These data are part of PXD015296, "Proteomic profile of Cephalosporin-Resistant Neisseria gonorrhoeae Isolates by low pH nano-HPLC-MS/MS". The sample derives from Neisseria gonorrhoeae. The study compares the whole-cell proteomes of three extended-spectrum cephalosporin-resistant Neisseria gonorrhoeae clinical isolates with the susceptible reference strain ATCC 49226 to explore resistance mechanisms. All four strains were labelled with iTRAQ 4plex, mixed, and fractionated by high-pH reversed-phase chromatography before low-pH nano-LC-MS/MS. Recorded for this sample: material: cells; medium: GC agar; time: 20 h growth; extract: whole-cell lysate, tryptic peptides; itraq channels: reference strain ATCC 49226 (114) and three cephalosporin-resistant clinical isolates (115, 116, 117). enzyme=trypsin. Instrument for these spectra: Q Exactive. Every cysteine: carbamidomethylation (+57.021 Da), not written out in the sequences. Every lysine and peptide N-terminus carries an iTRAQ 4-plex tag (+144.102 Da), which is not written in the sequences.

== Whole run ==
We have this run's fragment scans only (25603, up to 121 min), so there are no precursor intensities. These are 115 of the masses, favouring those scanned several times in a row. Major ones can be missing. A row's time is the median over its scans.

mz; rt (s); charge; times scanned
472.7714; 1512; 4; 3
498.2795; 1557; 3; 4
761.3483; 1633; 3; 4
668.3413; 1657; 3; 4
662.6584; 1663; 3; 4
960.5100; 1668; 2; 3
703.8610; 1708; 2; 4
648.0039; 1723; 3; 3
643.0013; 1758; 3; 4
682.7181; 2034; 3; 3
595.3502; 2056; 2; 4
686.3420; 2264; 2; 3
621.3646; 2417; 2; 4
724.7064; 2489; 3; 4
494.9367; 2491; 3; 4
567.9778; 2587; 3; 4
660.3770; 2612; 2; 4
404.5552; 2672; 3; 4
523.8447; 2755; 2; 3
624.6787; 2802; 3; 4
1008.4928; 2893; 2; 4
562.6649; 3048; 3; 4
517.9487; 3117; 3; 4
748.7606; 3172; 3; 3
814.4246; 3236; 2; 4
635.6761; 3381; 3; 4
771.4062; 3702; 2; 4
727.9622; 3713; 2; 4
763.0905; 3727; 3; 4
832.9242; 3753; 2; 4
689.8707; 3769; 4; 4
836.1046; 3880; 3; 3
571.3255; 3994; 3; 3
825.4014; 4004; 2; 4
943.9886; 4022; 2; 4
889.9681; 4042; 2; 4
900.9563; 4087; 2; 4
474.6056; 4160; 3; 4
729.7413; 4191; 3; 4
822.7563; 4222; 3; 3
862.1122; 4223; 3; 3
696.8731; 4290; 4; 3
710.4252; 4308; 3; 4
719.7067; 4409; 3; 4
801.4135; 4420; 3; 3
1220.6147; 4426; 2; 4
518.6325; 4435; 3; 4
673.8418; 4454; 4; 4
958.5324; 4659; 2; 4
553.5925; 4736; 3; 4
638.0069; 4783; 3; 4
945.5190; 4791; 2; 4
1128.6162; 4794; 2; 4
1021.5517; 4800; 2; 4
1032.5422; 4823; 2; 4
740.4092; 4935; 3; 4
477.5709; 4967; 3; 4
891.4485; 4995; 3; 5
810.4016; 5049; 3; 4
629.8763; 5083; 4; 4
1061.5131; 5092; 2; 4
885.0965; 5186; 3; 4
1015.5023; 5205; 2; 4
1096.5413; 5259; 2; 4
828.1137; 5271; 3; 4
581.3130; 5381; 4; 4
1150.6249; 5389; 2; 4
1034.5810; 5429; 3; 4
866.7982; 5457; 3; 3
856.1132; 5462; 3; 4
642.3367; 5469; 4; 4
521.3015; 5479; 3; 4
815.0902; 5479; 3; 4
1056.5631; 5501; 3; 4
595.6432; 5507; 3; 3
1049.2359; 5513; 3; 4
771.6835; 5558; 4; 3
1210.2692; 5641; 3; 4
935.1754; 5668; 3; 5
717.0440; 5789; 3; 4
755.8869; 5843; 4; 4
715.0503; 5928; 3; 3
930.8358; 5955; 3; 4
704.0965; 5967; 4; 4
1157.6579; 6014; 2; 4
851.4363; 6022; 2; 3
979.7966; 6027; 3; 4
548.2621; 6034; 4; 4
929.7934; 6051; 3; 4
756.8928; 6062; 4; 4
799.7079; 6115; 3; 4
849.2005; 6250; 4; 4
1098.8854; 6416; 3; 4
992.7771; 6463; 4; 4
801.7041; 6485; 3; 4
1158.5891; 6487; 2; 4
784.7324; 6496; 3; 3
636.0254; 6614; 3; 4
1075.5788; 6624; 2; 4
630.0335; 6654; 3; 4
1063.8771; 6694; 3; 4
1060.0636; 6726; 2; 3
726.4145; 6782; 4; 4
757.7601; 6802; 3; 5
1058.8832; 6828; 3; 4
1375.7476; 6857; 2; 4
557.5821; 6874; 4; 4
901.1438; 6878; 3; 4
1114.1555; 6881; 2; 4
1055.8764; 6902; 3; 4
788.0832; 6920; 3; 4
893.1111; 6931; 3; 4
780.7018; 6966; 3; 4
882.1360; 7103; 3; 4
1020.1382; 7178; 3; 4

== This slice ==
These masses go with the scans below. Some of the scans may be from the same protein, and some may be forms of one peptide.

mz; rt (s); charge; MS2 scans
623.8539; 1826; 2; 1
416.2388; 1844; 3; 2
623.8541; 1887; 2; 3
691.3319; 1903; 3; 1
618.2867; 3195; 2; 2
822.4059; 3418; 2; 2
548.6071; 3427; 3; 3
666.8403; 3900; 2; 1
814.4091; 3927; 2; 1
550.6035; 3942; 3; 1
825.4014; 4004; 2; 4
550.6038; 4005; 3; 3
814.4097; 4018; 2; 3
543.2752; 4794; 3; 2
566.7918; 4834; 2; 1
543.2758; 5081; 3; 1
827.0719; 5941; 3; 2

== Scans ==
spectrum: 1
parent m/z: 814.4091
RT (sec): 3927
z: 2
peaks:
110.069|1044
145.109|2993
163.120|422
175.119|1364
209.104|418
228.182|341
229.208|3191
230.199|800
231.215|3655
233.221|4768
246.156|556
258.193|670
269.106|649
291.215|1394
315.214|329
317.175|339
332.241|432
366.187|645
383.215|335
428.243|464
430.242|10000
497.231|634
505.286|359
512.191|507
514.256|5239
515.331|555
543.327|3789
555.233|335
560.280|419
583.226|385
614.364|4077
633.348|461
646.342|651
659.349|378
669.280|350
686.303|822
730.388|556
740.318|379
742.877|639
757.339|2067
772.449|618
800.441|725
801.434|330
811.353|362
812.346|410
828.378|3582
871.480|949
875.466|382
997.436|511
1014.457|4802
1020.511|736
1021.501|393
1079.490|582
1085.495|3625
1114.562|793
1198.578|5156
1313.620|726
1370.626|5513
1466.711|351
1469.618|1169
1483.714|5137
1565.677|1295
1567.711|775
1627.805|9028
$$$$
Candidate: IGDLAWAAGDMHAR, near certain, 99%
Peaks accounted for:
110.069  imm H
145.109  whole tag
175.119  y1
209.104  int HA
230.199  a1
246.156  y2
258.193  b1
269.106  int MH
315.214  b2
366.187  y3-17
383.215  y3
430.242  b3
497.231  y4-17
514.256  y4
515.331  a4
543.327  b4
614.364  b5
669.280  y6-17
686.303  y6
740.318  y7-17
757.339  y7
772.449  a6
800.441  b6
811.353  y8-17
828.378  y8
871.480  b7
997.436  y9-17
1014.457  y9
1085.495  y10
1114.562  b10
1198.578  y11
1370.626  y13
1627.805  parent

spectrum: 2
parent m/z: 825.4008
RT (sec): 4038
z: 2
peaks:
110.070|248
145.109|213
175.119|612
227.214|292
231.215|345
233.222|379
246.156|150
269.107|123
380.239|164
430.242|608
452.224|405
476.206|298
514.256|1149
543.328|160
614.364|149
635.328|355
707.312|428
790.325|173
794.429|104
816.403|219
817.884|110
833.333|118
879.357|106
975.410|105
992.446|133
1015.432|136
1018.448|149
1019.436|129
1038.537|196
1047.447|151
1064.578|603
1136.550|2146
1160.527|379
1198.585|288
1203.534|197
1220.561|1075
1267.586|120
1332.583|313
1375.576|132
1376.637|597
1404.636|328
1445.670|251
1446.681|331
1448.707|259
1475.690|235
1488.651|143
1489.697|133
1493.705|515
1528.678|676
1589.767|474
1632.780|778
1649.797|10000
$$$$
Candidate: none found

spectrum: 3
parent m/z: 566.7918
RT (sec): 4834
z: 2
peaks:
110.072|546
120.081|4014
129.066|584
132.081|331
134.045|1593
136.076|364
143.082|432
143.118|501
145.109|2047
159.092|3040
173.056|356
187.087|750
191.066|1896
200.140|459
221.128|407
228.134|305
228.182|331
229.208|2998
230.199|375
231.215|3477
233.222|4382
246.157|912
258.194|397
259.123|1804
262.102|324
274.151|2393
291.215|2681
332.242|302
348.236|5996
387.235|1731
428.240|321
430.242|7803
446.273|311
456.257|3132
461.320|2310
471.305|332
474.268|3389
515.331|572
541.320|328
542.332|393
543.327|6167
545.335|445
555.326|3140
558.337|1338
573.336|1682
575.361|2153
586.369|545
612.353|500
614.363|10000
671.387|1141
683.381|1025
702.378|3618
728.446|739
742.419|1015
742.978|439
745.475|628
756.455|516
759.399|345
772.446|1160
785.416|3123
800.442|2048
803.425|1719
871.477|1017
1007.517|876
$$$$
Relative to scan 1, this peptide measures about 495.23 Da lighter. Recurring here: scan 1's b1, b3, b4, b5, b6 and b7. Moved by the same mass: scan 1's y6 to 191.066 (y2 here), y7 to 262.102 (y3 here).
Candidate: IGDLAWAAGD, near certain, 99%
Peaks accounted for:
134.045  y1
145.109  whole tag
159.092  imm W
173.056  y2-18
191.066  y2
230.199  a1
258.194  b1
262.102  y3
430.242  b3
515.331  a4
543.327  b4
586.369  a5
614.363  b5
772.446  a6
800.442  b6
871.477  b7

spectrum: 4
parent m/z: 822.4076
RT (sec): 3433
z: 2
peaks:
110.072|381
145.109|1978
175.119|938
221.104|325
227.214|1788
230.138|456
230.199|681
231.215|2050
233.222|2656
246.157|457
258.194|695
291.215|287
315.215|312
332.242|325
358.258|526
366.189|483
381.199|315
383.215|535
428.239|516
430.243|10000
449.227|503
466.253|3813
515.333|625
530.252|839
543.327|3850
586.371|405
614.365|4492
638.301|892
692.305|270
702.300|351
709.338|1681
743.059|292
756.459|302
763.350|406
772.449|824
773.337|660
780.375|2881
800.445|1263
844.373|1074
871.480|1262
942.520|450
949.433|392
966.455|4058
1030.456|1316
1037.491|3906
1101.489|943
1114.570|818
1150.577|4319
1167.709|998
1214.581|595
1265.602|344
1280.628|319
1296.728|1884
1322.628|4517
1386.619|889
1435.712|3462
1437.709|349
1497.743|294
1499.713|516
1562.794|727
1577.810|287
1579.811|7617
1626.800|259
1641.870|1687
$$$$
Compared with scan 1, this peptide measures about 16.00 Da heavier. The peaks in common include that scan's b4, b5, b6, b7, b10, y1, y2 and y3. Shifted by that mass: scan 1's y4 to 530.252, y6 to 702.300, y7 to 773.337, y8 to 844.373, y9 to 1030.456.
Candidate: IGDLAWAAGDM[+15.9949]HAR, near certain, 99%
Peaks accounted for:
110.072  imm H
145.109  whole tag
175.119  y1
230.199  a1
246.157  y2
258.194  b1
315.215  b2
366.189  y3-17
383.215  y3
430.243  b3
466.253  y4-64
515.333  a4
530.252  y4
543.327  b4
586.371  a5
614.365  b5
638.301  y6-64
702.300  y6
709.338  y7-64
772.449  a6
773.337  y7
780.375  y8-64
800.445  b6
844.373  y8
871.480  b7
942.520  b8
966.455  y9-64
1030.456  y9
1037.491  y10-64
1101.489  y10
1114.570  b10
1150.577  y11-64
1214.581  y11
1265.602  y12-64
1322.628  y13-64
1386.619  y13

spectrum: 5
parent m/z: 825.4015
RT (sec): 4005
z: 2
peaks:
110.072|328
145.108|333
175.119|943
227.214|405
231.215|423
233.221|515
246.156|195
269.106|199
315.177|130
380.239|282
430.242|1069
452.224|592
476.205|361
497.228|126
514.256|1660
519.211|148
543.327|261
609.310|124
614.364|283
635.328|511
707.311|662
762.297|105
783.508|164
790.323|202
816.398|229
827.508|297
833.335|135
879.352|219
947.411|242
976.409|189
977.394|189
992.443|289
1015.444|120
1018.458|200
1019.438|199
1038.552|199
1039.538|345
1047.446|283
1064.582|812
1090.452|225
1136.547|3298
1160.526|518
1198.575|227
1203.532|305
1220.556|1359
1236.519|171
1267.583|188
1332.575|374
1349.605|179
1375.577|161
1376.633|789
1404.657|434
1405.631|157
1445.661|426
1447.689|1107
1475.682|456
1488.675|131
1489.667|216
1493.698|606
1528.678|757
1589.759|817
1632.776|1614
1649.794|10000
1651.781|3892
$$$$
Compared with scan 1, this peptide measures about 21.98 Da heavier. Shared peaks include that scan's b3, b4, b5, y1, y2 and y4. Shifted by that mass: that scan's b10 to 1136.547, y11 to 1220.556.
Candidate: IGDLAWAAGDMHAR with a sodium ion in place of a proton (+21.982 Da) (unlocalised), very likely, 90%
Peaks accounted for:
110.072  imm H
145.108  whole tag
175.119  y1
246.156  y2
430.242  b3
497.228  y4-17
514.256  y4
543.327  b4
614.364  b5
762.297  y7-17
816.398  parent-18^2+
833.335  y8-17
1090.452  y10-17
1136.547  b10
1203.532  y11-17
1220.556  y11
1267.583  b11
1375.577  y13-17
1404.657  b12
1447.689  a13
1475.682  b13
1649.794  parent

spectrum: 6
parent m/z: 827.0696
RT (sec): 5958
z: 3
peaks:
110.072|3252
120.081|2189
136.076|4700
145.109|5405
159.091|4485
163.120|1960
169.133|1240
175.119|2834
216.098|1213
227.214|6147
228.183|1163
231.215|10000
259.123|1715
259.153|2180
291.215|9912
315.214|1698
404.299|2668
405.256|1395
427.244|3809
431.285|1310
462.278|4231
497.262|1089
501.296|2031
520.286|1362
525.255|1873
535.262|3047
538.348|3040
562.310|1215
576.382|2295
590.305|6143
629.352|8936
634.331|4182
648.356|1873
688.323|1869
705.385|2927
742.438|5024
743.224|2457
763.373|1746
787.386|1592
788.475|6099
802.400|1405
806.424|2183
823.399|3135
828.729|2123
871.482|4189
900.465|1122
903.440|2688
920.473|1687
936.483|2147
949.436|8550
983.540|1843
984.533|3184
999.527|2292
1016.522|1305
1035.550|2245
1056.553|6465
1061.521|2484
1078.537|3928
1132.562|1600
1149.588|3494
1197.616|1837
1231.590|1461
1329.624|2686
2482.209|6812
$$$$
Candidate: ADFGVEADIWSCPSFN[+0.9840]LLHR, likely, 75%; ADFGVEADIWSCPSFNLLHR with an M+1 precursor, long shot, 10%
Deamidation and a 13C precursor both add about 1 Da.
Peaks accounted for, assuming the first:
110.072  imm H
120.081  imm F
145.109  whole tag
159.091  imm W
175.119  y1
535.262  b4
538.348  y4
634.331  b5
763.373  b6
823.399  y13^2+
949.436  b8
984.533  y8
1231.590  y10

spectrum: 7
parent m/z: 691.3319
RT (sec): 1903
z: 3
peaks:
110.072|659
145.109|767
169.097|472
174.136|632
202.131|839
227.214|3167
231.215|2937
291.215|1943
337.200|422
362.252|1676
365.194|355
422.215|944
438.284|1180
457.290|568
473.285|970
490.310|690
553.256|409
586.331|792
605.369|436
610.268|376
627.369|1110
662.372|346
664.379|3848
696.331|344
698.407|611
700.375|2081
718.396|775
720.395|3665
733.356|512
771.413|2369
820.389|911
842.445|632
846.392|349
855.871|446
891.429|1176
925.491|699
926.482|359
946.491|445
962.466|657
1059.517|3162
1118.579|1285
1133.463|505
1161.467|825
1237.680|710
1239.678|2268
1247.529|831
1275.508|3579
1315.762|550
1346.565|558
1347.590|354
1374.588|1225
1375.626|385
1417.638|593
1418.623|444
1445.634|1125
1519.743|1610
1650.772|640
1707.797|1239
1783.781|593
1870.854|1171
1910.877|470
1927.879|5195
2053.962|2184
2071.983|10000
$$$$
Candidate: GYGMGASGEGQNVAHQAK, carrying a sodium ion in place of a proton (+21.982 Da) at an undetermined site, very likely, 90%
Peaks accounted for:
110.072  imm H
145.109  whole tag
174.136  a1
202.131  b1
291.215  y1
337.200  a2
362.252  y2
365.194  b2
422.215  b3
473.285  y3-17
490.310  y3
553.256  b4
627.369  y4
698.407  y5
855.871  b16^2+
1161.467  b11
1275.508  b12
1374.588  b13
1445.634  b14
1519.743  y14
1650.772  y15
1707.797  y16
1870.854  y17
2071.983  parent

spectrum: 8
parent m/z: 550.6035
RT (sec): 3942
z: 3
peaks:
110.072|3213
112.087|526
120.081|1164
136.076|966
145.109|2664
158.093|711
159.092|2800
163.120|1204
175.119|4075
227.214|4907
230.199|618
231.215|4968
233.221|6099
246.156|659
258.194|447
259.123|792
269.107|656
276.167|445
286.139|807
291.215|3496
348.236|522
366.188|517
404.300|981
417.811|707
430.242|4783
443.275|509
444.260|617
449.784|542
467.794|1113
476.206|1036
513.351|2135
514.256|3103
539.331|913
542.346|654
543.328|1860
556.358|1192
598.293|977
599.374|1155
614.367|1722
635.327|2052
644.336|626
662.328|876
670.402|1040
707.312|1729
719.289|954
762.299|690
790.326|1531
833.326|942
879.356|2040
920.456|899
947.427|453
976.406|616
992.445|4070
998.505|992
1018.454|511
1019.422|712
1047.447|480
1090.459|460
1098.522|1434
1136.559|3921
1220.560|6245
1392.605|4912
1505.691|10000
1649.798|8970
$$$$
Same neutral mass as scan 5, at another charge. The peaks in common include that scan's b3, b4, b5, b10, y1, y2, y4 and y11.
Candidate: IGDLAWAAGDMHAR plus a sodium ion in place of a proton (+21.982 Da), site not determined, very likely, 90%
Peaks accounted for:
110.072  imm H
112.087  imm R-17
145.109  whole tag
158.093  y1-17
159.092  imm W
175.119  y1
230.199  a1
246.156  y2
258.194  b1
286.139  int GDL
366.188  y3-17
430.242  b3
514.256  y4
543.328  b4
614.367  b5
762.299  y7-17
833.326  y8-17
1019.422  y9-17
1090.459  y10-17
1136.559  b10
1220.560  y11
1392.605  y13
1649.798  parent

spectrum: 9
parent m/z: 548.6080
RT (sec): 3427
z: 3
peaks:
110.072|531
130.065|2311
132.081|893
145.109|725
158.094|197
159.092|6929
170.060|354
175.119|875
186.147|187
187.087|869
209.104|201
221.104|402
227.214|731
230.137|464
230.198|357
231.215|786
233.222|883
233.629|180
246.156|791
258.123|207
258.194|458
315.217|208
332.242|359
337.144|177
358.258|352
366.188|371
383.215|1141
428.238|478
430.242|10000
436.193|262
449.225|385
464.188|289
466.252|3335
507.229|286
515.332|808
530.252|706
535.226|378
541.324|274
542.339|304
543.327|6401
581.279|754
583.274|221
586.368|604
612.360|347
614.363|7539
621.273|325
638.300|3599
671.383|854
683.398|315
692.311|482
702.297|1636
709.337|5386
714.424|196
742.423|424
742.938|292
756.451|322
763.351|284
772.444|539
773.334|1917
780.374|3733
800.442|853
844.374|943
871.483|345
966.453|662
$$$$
The same neutral mass as scan 4, at another charge and at about the same time. The peaks in common include that scan's b7, y1, y2, y3, y4, y6, y7 and y8.
Candidate: IGDLAWAAGDM[+15.9949]HAR, near certain, 99%
Peaks accounted for:
110.072  imm H
145.109  whole tag
158.094  y1-17
159.092  imm W
175.119  y1
209.104  int HA
230.198  a1
246.156  y2
258.123  int AW
258.194  b1
315.217  b2
366.188  y3-17
383.215  y3
430.242  b3
466.252  y4-64
515.332  a4
530.252  y4
543.327  b4
581.279  y5-64
586.368  a5
614.363  b5
638.300  y6-64
702.297  y6
709.337  y7-64
772.444  a6
773.334  y7
780.374  y8-64
800.442  b6
844.374  y8
871.483  b7
966.453  y9-64

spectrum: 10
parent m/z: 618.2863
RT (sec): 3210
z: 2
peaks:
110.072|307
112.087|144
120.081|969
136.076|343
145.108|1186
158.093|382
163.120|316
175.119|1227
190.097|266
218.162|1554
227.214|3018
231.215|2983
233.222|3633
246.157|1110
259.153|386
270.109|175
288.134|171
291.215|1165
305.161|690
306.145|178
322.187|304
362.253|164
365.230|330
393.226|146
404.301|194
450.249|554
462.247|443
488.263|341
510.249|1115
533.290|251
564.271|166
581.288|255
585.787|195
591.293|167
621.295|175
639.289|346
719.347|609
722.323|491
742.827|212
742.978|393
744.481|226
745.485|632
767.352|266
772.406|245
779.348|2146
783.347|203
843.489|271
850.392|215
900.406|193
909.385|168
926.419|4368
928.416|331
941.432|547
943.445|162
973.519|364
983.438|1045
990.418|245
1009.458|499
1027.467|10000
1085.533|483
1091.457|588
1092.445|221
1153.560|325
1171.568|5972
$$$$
Candidate: TFGM[+15.9949]EGMFR, near certain, 98%
Peaks accounted for:
112.087  imm R-17
120.081  imm F
145.108  whole tag
158.093  y1-17
175.119  y1
218.162  a1
246.157  b1
305.161  y2-17
322.187  y2
365.230  a2
393.226  b2
450.249  b3
510.249  y4
639.289  y5
719.347  b6-64
779.348  y7-64
783.347  b6
850.392  b7-64
926.419  y8-64
990.418  y8

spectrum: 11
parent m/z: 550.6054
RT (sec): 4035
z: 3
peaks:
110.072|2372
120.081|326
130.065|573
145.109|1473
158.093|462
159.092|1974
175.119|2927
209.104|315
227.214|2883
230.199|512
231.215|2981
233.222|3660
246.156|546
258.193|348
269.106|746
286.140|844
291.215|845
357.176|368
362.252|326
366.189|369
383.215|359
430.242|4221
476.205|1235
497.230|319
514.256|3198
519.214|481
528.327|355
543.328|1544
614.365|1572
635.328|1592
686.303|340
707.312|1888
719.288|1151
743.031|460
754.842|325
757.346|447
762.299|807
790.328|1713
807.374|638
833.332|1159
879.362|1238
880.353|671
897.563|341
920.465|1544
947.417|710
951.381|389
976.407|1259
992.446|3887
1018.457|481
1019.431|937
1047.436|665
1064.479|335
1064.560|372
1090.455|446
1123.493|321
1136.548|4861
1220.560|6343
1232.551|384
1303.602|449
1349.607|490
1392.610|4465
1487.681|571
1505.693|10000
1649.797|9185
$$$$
The same neutral mass and time as scan 5, whose b3, b4, b5, b10, y2, y4 and y11 are here too. So this is probably the same peptide, although on its own this scan gives no match.
Candidate: no reliable match

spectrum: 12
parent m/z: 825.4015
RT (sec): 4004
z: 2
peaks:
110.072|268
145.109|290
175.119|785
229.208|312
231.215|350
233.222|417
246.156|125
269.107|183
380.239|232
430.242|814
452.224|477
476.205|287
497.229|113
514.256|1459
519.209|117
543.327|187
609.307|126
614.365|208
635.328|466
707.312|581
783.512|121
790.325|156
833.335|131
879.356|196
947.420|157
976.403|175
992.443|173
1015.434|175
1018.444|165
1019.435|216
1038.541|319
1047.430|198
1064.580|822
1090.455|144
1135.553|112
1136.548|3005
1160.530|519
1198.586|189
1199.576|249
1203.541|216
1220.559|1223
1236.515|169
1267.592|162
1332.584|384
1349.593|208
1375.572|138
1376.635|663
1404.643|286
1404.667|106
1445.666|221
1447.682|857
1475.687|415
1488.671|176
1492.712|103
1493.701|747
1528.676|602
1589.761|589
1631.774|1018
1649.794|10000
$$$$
Candidate: no confident match

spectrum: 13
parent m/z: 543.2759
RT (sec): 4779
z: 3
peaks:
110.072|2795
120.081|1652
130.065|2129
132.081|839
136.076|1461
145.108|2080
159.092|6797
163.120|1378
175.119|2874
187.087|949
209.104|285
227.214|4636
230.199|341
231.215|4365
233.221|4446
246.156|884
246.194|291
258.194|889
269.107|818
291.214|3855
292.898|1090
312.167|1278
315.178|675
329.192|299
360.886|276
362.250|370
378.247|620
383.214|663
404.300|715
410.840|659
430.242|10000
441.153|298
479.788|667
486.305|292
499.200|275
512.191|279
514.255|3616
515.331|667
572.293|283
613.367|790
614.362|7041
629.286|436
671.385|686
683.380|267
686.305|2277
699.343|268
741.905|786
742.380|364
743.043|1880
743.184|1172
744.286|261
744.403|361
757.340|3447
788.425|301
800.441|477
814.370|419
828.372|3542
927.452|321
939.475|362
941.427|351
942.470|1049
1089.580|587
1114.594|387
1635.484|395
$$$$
The same neutral mass as scan 1, at another charge, but 14 min later. Shared peaks include that scan's b6, y1, y2, y3, y4, y6, y7 and y8.
Candidate: IGDLAWAAGDMHAR, near certain, 99%
Peaks accounted for:
110.072  imm H
145.108  whole tag
159.092  imm W
175.119  y1
209.104  int HA
230.199  a1
246.156  y2
258.194  b1
269.107  int MH
383.214  y3
430.242  b3
441.153  int GDMH
514.255  y4
614.362  b5
629.286  y5
686.305  y6
757.340  y7
800.441  b6
828.372  y8

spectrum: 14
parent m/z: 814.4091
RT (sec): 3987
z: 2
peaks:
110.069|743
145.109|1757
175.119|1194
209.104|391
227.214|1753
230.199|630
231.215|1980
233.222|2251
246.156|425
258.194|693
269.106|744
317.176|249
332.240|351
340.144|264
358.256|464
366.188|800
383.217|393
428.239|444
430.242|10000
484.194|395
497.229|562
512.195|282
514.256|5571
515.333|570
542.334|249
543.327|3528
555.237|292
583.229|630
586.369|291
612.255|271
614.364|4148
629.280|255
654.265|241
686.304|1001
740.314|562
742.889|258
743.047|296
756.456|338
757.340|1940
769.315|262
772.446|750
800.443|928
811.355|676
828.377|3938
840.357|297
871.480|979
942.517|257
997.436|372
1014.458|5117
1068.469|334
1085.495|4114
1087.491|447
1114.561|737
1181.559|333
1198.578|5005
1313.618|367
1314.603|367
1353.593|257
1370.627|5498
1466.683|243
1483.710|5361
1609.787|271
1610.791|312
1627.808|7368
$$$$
The same precursor as scan 1. The peaks in common include that scan's y4, y6, y7, y8, y9, y10, y11 and y13.
Candidate: IGDLAWAAGDMHAR, near certain, 99%
Peaks accounted for:
110.069  imm H
145.109  whole tag
175.119  y1
209.104  int HA
230.199  a1
246.156  y2
258.194  b1
269.106  int MH
340.144  int MHA
366.188  y3-17
383.217  y3
430.242  b3
497.229  y4-17
514.256  y4
515.333  a4
543.327  b4
586.369  a5
612.255  y5-17
614.364  b5
629.280  y5
686.304  y6
740.314  y7-17
757.340  y7
772.446  a6
800.443  b6
811.355  y8-17
828.377  y8
871.480  b7
942.517  b8
997.436  y9-17
1014.458  y9
1068.469  y10-17
1085.495  y10
1114.561  b10
1181.559  y11-17
1198.578  y11
1313.618  y12
1353.593  y13-17
1370.627  y13
1627.808  parent

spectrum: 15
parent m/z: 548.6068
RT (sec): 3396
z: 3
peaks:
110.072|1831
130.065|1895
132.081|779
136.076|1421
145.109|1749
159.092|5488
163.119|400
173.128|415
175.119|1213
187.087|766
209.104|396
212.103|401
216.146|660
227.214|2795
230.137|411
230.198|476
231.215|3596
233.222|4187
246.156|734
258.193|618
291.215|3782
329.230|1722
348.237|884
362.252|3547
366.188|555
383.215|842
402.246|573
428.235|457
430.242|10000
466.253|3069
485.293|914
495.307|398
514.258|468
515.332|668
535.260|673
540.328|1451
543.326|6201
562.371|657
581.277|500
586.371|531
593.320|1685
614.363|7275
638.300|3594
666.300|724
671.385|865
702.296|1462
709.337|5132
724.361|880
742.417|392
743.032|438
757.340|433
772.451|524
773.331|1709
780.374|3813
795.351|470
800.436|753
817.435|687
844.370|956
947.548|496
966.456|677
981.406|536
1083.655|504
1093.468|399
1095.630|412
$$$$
Same neutral mass as scan 4, at another charge. The peaks in common include that scan's b5, b6, y1, y2, y3, y6, y7 and y8.
Candidate: IGDLAWAAGDM[+15.9949]HAR, near certain, 99%
Peaks accounted for:
110.072  imm H
145.109  whole tag
159.092  imm W
175.119  y1
230.198  a1
246.156  y2
258.193  b1
366.188  y3-17
383.215  y3
402.246  a3
430.242  b3
466.253  y4-64
515.332  a4
543.326  b4
581.277  y5-64
586.371  a5
614.363  b5
638.300  y6-64
702.296  y6
709.337  y7-64
772.451  a6
773.331  y7
780.374  y8-64
800.436  b6
844.370  y8
966.456  y9-64

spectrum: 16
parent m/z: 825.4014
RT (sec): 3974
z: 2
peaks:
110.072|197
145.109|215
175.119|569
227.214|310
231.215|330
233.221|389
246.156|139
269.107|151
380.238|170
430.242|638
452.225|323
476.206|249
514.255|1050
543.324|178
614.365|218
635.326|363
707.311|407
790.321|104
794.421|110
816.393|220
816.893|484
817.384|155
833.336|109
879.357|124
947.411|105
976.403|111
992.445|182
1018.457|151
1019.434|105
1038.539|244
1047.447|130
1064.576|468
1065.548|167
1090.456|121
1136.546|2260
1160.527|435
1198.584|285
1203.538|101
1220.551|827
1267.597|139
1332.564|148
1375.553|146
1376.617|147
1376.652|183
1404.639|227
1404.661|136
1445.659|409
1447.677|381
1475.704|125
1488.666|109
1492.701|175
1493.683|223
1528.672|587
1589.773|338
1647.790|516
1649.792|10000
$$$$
Same precursor as scan 5. The peaks in common include that scan's b10, b11, b12, b13, y1, y2, y4 and y11.
Candidate: IGDLAWAAGDMHAR plus a sodium ion in place of a proton (+21.982 Da), site not determined, very likely, 90%
Peaks accounted for:
110.072  imm H
145.109  whole tag
175.119  y1
246.156  y2
430.242  b3
514.255  y4
543.324  b4
614.365  b5
816.393  parent-18^2+
816.893  parent-17^2+
833.336  y8-17
1090.456  y10-17
1136.546  b10
1203.538  y11-17
1220.551  y11
1267.597  b11
1376.652  a12
1404.639  b12
1475.704  b13
1649.792  parent

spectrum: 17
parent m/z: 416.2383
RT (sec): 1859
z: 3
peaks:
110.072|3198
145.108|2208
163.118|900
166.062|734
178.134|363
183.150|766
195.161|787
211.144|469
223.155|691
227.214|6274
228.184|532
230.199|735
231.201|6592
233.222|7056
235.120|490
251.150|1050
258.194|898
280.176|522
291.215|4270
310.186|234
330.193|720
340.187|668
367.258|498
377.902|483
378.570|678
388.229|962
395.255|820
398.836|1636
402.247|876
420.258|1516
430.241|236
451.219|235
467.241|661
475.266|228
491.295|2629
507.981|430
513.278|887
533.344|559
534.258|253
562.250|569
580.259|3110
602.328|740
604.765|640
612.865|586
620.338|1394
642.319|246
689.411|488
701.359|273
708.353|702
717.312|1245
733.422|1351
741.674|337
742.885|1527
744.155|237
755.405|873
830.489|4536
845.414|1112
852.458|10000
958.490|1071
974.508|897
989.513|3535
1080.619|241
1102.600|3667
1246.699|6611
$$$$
Candidate: LHPLEAEK plus a sodium ion in place of a proton (+21.982 Da), site not determined, very likely, 90%
Peaks accounted for:
110.072  imm H
145.108  whole tag
230.199  a1
258.194  b1
291.215  y1
367.258  a2
395.255  b2
402.247  y2-18
420.258  y2
491.295  y3
562.250  int PLE[+21.9819]AE
642.319  y4
755.405  y5
852.458  y6
989.513  y7
1246.699  parent

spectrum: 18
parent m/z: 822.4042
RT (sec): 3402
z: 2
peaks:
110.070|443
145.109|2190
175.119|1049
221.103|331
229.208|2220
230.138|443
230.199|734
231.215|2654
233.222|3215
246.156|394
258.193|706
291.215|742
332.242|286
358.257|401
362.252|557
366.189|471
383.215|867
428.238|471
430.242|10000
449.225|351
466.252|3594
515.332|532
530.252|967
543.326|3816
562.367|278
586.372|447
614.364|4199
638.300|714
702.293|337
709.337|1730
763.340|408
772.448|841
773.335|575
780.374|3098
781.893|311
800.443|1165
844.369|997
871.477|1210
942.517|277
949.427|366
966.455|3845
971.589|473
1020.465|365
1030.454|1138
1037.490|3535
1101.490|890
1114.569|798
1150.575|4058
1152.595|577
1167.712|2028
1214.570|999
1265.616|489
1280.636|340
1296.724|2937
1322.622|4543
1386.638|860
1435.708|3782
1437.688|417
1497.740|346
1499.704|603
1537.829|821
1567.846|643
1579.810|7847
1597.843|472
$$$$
Same neutral mass as scan 15, in a different charge state and at about the same time. Recurring here: scan 15's b5, b6, y1, y2, y3, y6, y7 and y8.
Candidate: IGDLAWAAGDM[+15.9949]HAR, near certain, 99%
Peaks accounted for:
110.070  imm H
145.109  whole tag
175.119  y1
230.199  a1
246.156  y2
258.193  b1
366.189  y3-17
383.215  y3
430.242  b3
466.252  y4-64
515.332  a4
530.252  y4
543.326  b4
586.372  a5
614.364  b5
638.300  y6-64
702.293  y6
709.337  y7-64
772.448  a6
773.335  y7
780.374  y8-64
800.443  b6
844.369  y8
871.477  b7
942.517  b8
966.455  y9-64
1030.454  y9
1037.490  y10-64
1101.490  y10
1114.569  b10
1150.575  y11-64
1214.570  y11
1322.622  y13-64

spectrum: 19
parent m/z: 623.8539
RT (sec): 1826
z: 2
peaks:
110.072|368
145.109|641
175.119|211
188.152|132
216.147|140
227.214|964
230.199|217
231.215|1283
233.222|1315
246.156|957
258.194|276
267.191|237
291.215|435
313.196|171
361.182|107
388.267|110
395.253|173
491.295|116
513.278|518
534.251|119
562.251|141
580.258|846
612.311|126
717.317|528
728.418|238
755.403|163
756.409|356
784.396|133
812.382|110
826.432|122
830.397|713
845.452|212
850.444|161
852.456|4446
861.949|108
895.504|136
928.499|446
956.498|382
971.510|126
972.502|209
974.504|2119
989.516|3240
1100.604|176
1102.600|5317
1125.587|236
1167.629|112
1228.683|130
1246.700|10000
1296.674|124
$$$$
Same neutral mass as scan 17, in a different charge state. Recurring here: that scan's b1, b2, y1, y3, y5, y6 and y7.
Candidate: LHPLEAEK and a sodium ion in place of a proton (+21.982 Da), position not fixed by the fragments, very likely, 90%
Peaks accounted for:
110.072  imm H
145.109  whole tag
230.199  a1
258.194  b1
291.215  y1
395.253  b2
491.295  y3
562.251  int PLE[+21.9819]AE
728.418  a5
755.403  y5
756.409  b5
852.456  y6
928.499  a7
956.498  b7
971.510  y7-18
989.516  y7
1246.700  parent

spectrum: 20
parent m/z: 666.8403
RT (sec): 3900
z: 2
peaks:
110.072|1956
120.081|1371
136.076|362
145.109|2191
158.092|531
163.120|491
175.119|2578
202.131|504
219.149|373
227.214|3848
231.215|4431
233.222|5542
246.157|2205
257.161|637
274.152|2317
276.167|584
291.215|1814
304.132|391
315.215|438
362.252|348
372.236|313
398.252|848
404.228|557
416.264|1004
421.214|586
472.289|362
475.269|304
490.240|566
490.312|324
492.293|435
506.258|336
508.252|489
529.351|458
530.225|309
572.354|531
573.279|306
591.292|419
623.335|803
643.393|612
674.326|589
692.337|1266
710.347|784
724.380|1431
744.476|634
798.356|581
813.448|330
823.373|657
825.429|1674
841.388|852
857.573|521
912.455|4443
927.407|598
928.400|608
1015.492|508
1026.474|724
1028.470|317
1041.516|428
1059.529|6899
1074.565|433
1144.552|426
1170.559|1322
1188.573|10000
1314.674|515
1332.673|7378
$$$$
Candidate: EFSTTMAFVR, near certain, 99%
Peaks accounted for:
120.081  imm F
145.109  whole tag
158.092  y1-17
175.119  y1
246.157  a1
257.161  y2-17
274.152  b1
304.132  int TMA
404.228  y3-17
475.269  y4-17
490.240  b3-18
492.293  y4
508.252  b3
591.292  b4-18
623.335  y5
692.337  b5-18
710.347  b5
724.380  y6
823.373  b6-18
825.429  y7
841.388  b6
912.455  y8
1041.516  y9-18
1059.529  y9
1332.673  parent
Likely co-fragmented peptide: GITINTSHVEYETETR (3+), giving y2 276.167, b2 315.215, b3 416.264, y4 506.258, b5 643.393, y7 927.407, y8 1026.474

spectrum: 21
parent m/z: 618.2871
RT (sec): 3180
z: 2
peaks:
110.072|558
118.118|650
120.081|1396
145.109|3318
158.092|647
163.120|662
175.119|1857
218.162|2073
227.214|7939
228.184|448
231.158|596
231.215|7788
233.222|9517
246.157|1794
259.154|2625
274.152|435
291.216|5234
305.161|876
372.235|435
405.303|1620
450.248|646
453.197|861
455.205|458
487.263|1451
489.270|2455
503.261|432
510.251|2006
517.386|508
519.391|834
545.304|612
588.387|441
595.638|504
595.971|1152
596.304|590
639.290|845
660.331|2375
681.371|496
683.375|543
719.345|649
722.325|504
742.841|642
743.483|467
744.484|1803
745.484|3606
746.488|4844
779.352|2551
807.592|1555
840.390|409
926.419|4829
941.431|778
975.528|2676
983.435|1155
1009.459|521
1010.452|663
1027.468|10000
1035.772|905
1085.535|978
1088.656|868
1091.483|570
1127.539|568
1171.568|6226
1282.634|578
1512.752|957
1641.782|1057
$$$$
The same precursor as scan 10. The peaks in common include scan 10's b1, b3, y1, y4 and y5.
Candidate: TFGM[+15.9949]EGMFR, very likely, 90%
Peaks accounted for:
120.081  imm F
145.109  whole tag
158.092  y1-17
175.119  y1
218.162  a1
246.157  b1
305.161  y2-17
450.248  b3
510.251  y4
639.290  y5
719.345  b6-64
722.325  y6-64
779.352  y7-64
926.419  y8-64

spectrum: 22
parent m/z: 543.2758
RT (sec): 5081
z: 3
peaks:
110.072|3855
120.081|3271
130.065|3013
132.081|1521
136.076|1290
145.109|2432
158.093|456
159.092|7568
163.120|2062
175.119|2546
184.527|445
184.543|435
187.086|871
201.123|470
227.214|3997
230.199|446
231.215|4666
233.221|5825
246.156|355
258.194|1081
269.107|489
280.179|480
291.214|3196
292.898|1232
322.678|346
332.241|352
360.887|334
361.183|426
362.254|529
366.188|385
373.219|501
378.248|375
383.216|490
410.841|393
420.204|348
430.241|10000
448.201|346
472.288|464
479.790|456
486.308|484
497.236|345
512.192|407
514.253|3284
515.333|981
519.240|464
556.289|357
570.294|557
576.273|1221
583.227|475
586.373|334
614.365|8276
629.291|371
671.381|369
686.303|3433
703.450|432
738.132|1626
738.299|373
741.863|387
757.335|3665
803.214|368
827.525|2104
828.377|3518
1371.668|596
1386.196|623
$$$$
Same precursor as scan 13, but 5 min later. Recurring here: scan 13's y1, y2, y3, y4, y5, y6, y7 and y8.
Candidate: IGDLAWAAGDMHAR, near certain, 99%
Peaks accounted for:
110.072  imm H
145.109  whole tag
158.093  y1-17
159.092  imm W
175.119  y1
230.199  a1
246.156  y2
258.194  b1
269.107  int MH
366.188  y3-17
383.216  y3
430.241  b3
497.236  y4-17
514.253  y4
614.365  b5
629.291  y5
686.303  y6
757.335  y7
828.377  y8

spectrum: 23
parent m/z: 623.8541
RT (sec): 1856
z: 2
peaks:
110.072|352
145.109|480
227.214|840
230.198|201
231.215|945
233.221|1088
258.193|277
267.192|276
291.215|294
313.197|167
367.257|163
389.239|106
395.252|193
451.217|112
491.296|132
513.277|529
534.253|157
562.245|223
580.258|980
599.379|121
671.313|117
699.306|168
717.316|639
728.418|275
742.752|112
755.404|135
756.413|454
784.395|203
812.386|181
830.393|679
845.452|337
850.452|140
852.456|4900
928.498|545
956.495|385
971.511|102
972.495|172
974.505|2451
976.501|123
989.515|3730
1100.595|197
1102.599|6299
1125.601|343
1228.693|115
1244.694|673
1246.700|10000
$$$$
The same precursor as scan 19. The peaks in common include that scan's b2, b5, b7, y1, y3, y5, y6 and y7.
Candidate: LHPLEAEK and a sodium ion in place of a proton (+21.982 Da), position not fixed by the fragments, very likely, 90%
Peaks accounted for:
110.072  imm H
145.109  whole tag
230.198  a1
258.193  b1
291.215  y1
367.257  a2
395.252  b2
491.296  y3
562.245  int PLE[+21.9819]AE
728.418  a5
755.404  y5
756.413  b5
852.456  y6
928.498  a7
956.495  b7
971.511  y7-18
972.495  y7-17
989.515  y7
1246.700  parent

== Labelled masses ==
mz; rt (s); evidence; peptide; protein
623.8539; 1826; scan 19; LHPLEAEK and a sodium ion in place of a proton (+21.982 Da), position not fixed by the fragments; aceE
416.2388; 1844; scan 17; LHPLEAEK with a sodium ion in place of a proton (+21.982 Da) (unlocalised); aceE
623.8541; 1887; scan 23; LHPLEAEK and a sodium ion in place of a proton (+21.982 Da), position not fixed by the fragments; aceE
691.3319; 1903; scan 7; GYGMGASGEGQNVAHQAK + a sodium ion in place of a proton (+21.982 Da) (site open); aceE
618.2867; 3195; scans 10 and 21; TFGM[+15.9949]EGMFR; aceE
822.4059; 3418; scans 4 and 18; IGDLAWAAGDM[+15.9949]HAR; aceE
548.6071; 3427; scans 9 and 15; IGDLAWAAGDM[+15.9949]HAR; aceE
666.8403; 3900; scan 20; EFSTTMAFVR; aceE
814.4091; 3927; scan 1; IGDLAWAAGDMHAR; aceE
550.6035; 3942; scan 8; IGDLAWAAGDMHAR plus a sodium ion in place of a proton (+21.982 Da), site not determined; aceE
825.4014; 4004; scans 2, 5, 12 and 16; IGDLAWAAGDMHAR, carrying a sodium ion in place of a proton (+21.982 Da) at an undetermined site; aceE
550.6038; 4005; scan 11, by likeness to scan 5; IGDLAWAAGDMHAR with a sodium ion in place of a proton (+21.982 Da); the site is not settled; aceE
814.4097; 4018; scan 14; IGDLAWAAGDMHAR; aceE
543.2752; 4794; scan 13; IGDLAWAAGDMHAR; aceE
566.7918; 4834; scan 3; IGDLAWAAGD; aceE
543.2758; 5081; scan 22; IGDLAWAAGDMHAR; aceE
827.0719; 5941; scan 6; ADFGVEADIWSCPSFN[+0.9840]LLHR (uncertain); aceE

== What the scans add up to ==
- Scans 1, 3, 4, 5, 6, 7, 8, 9, 10, 13, 14, 15, 16, 17, 18, 19, 20, 21, 22 and 23: 7 peptides of Pyruvate dehydrogenase E1 component (aceE, A0A1D3IEW3). These scans cover residues 392-409, 492-501, 526-534, 608-621, 747-766 and 777-784 of its 887 residues.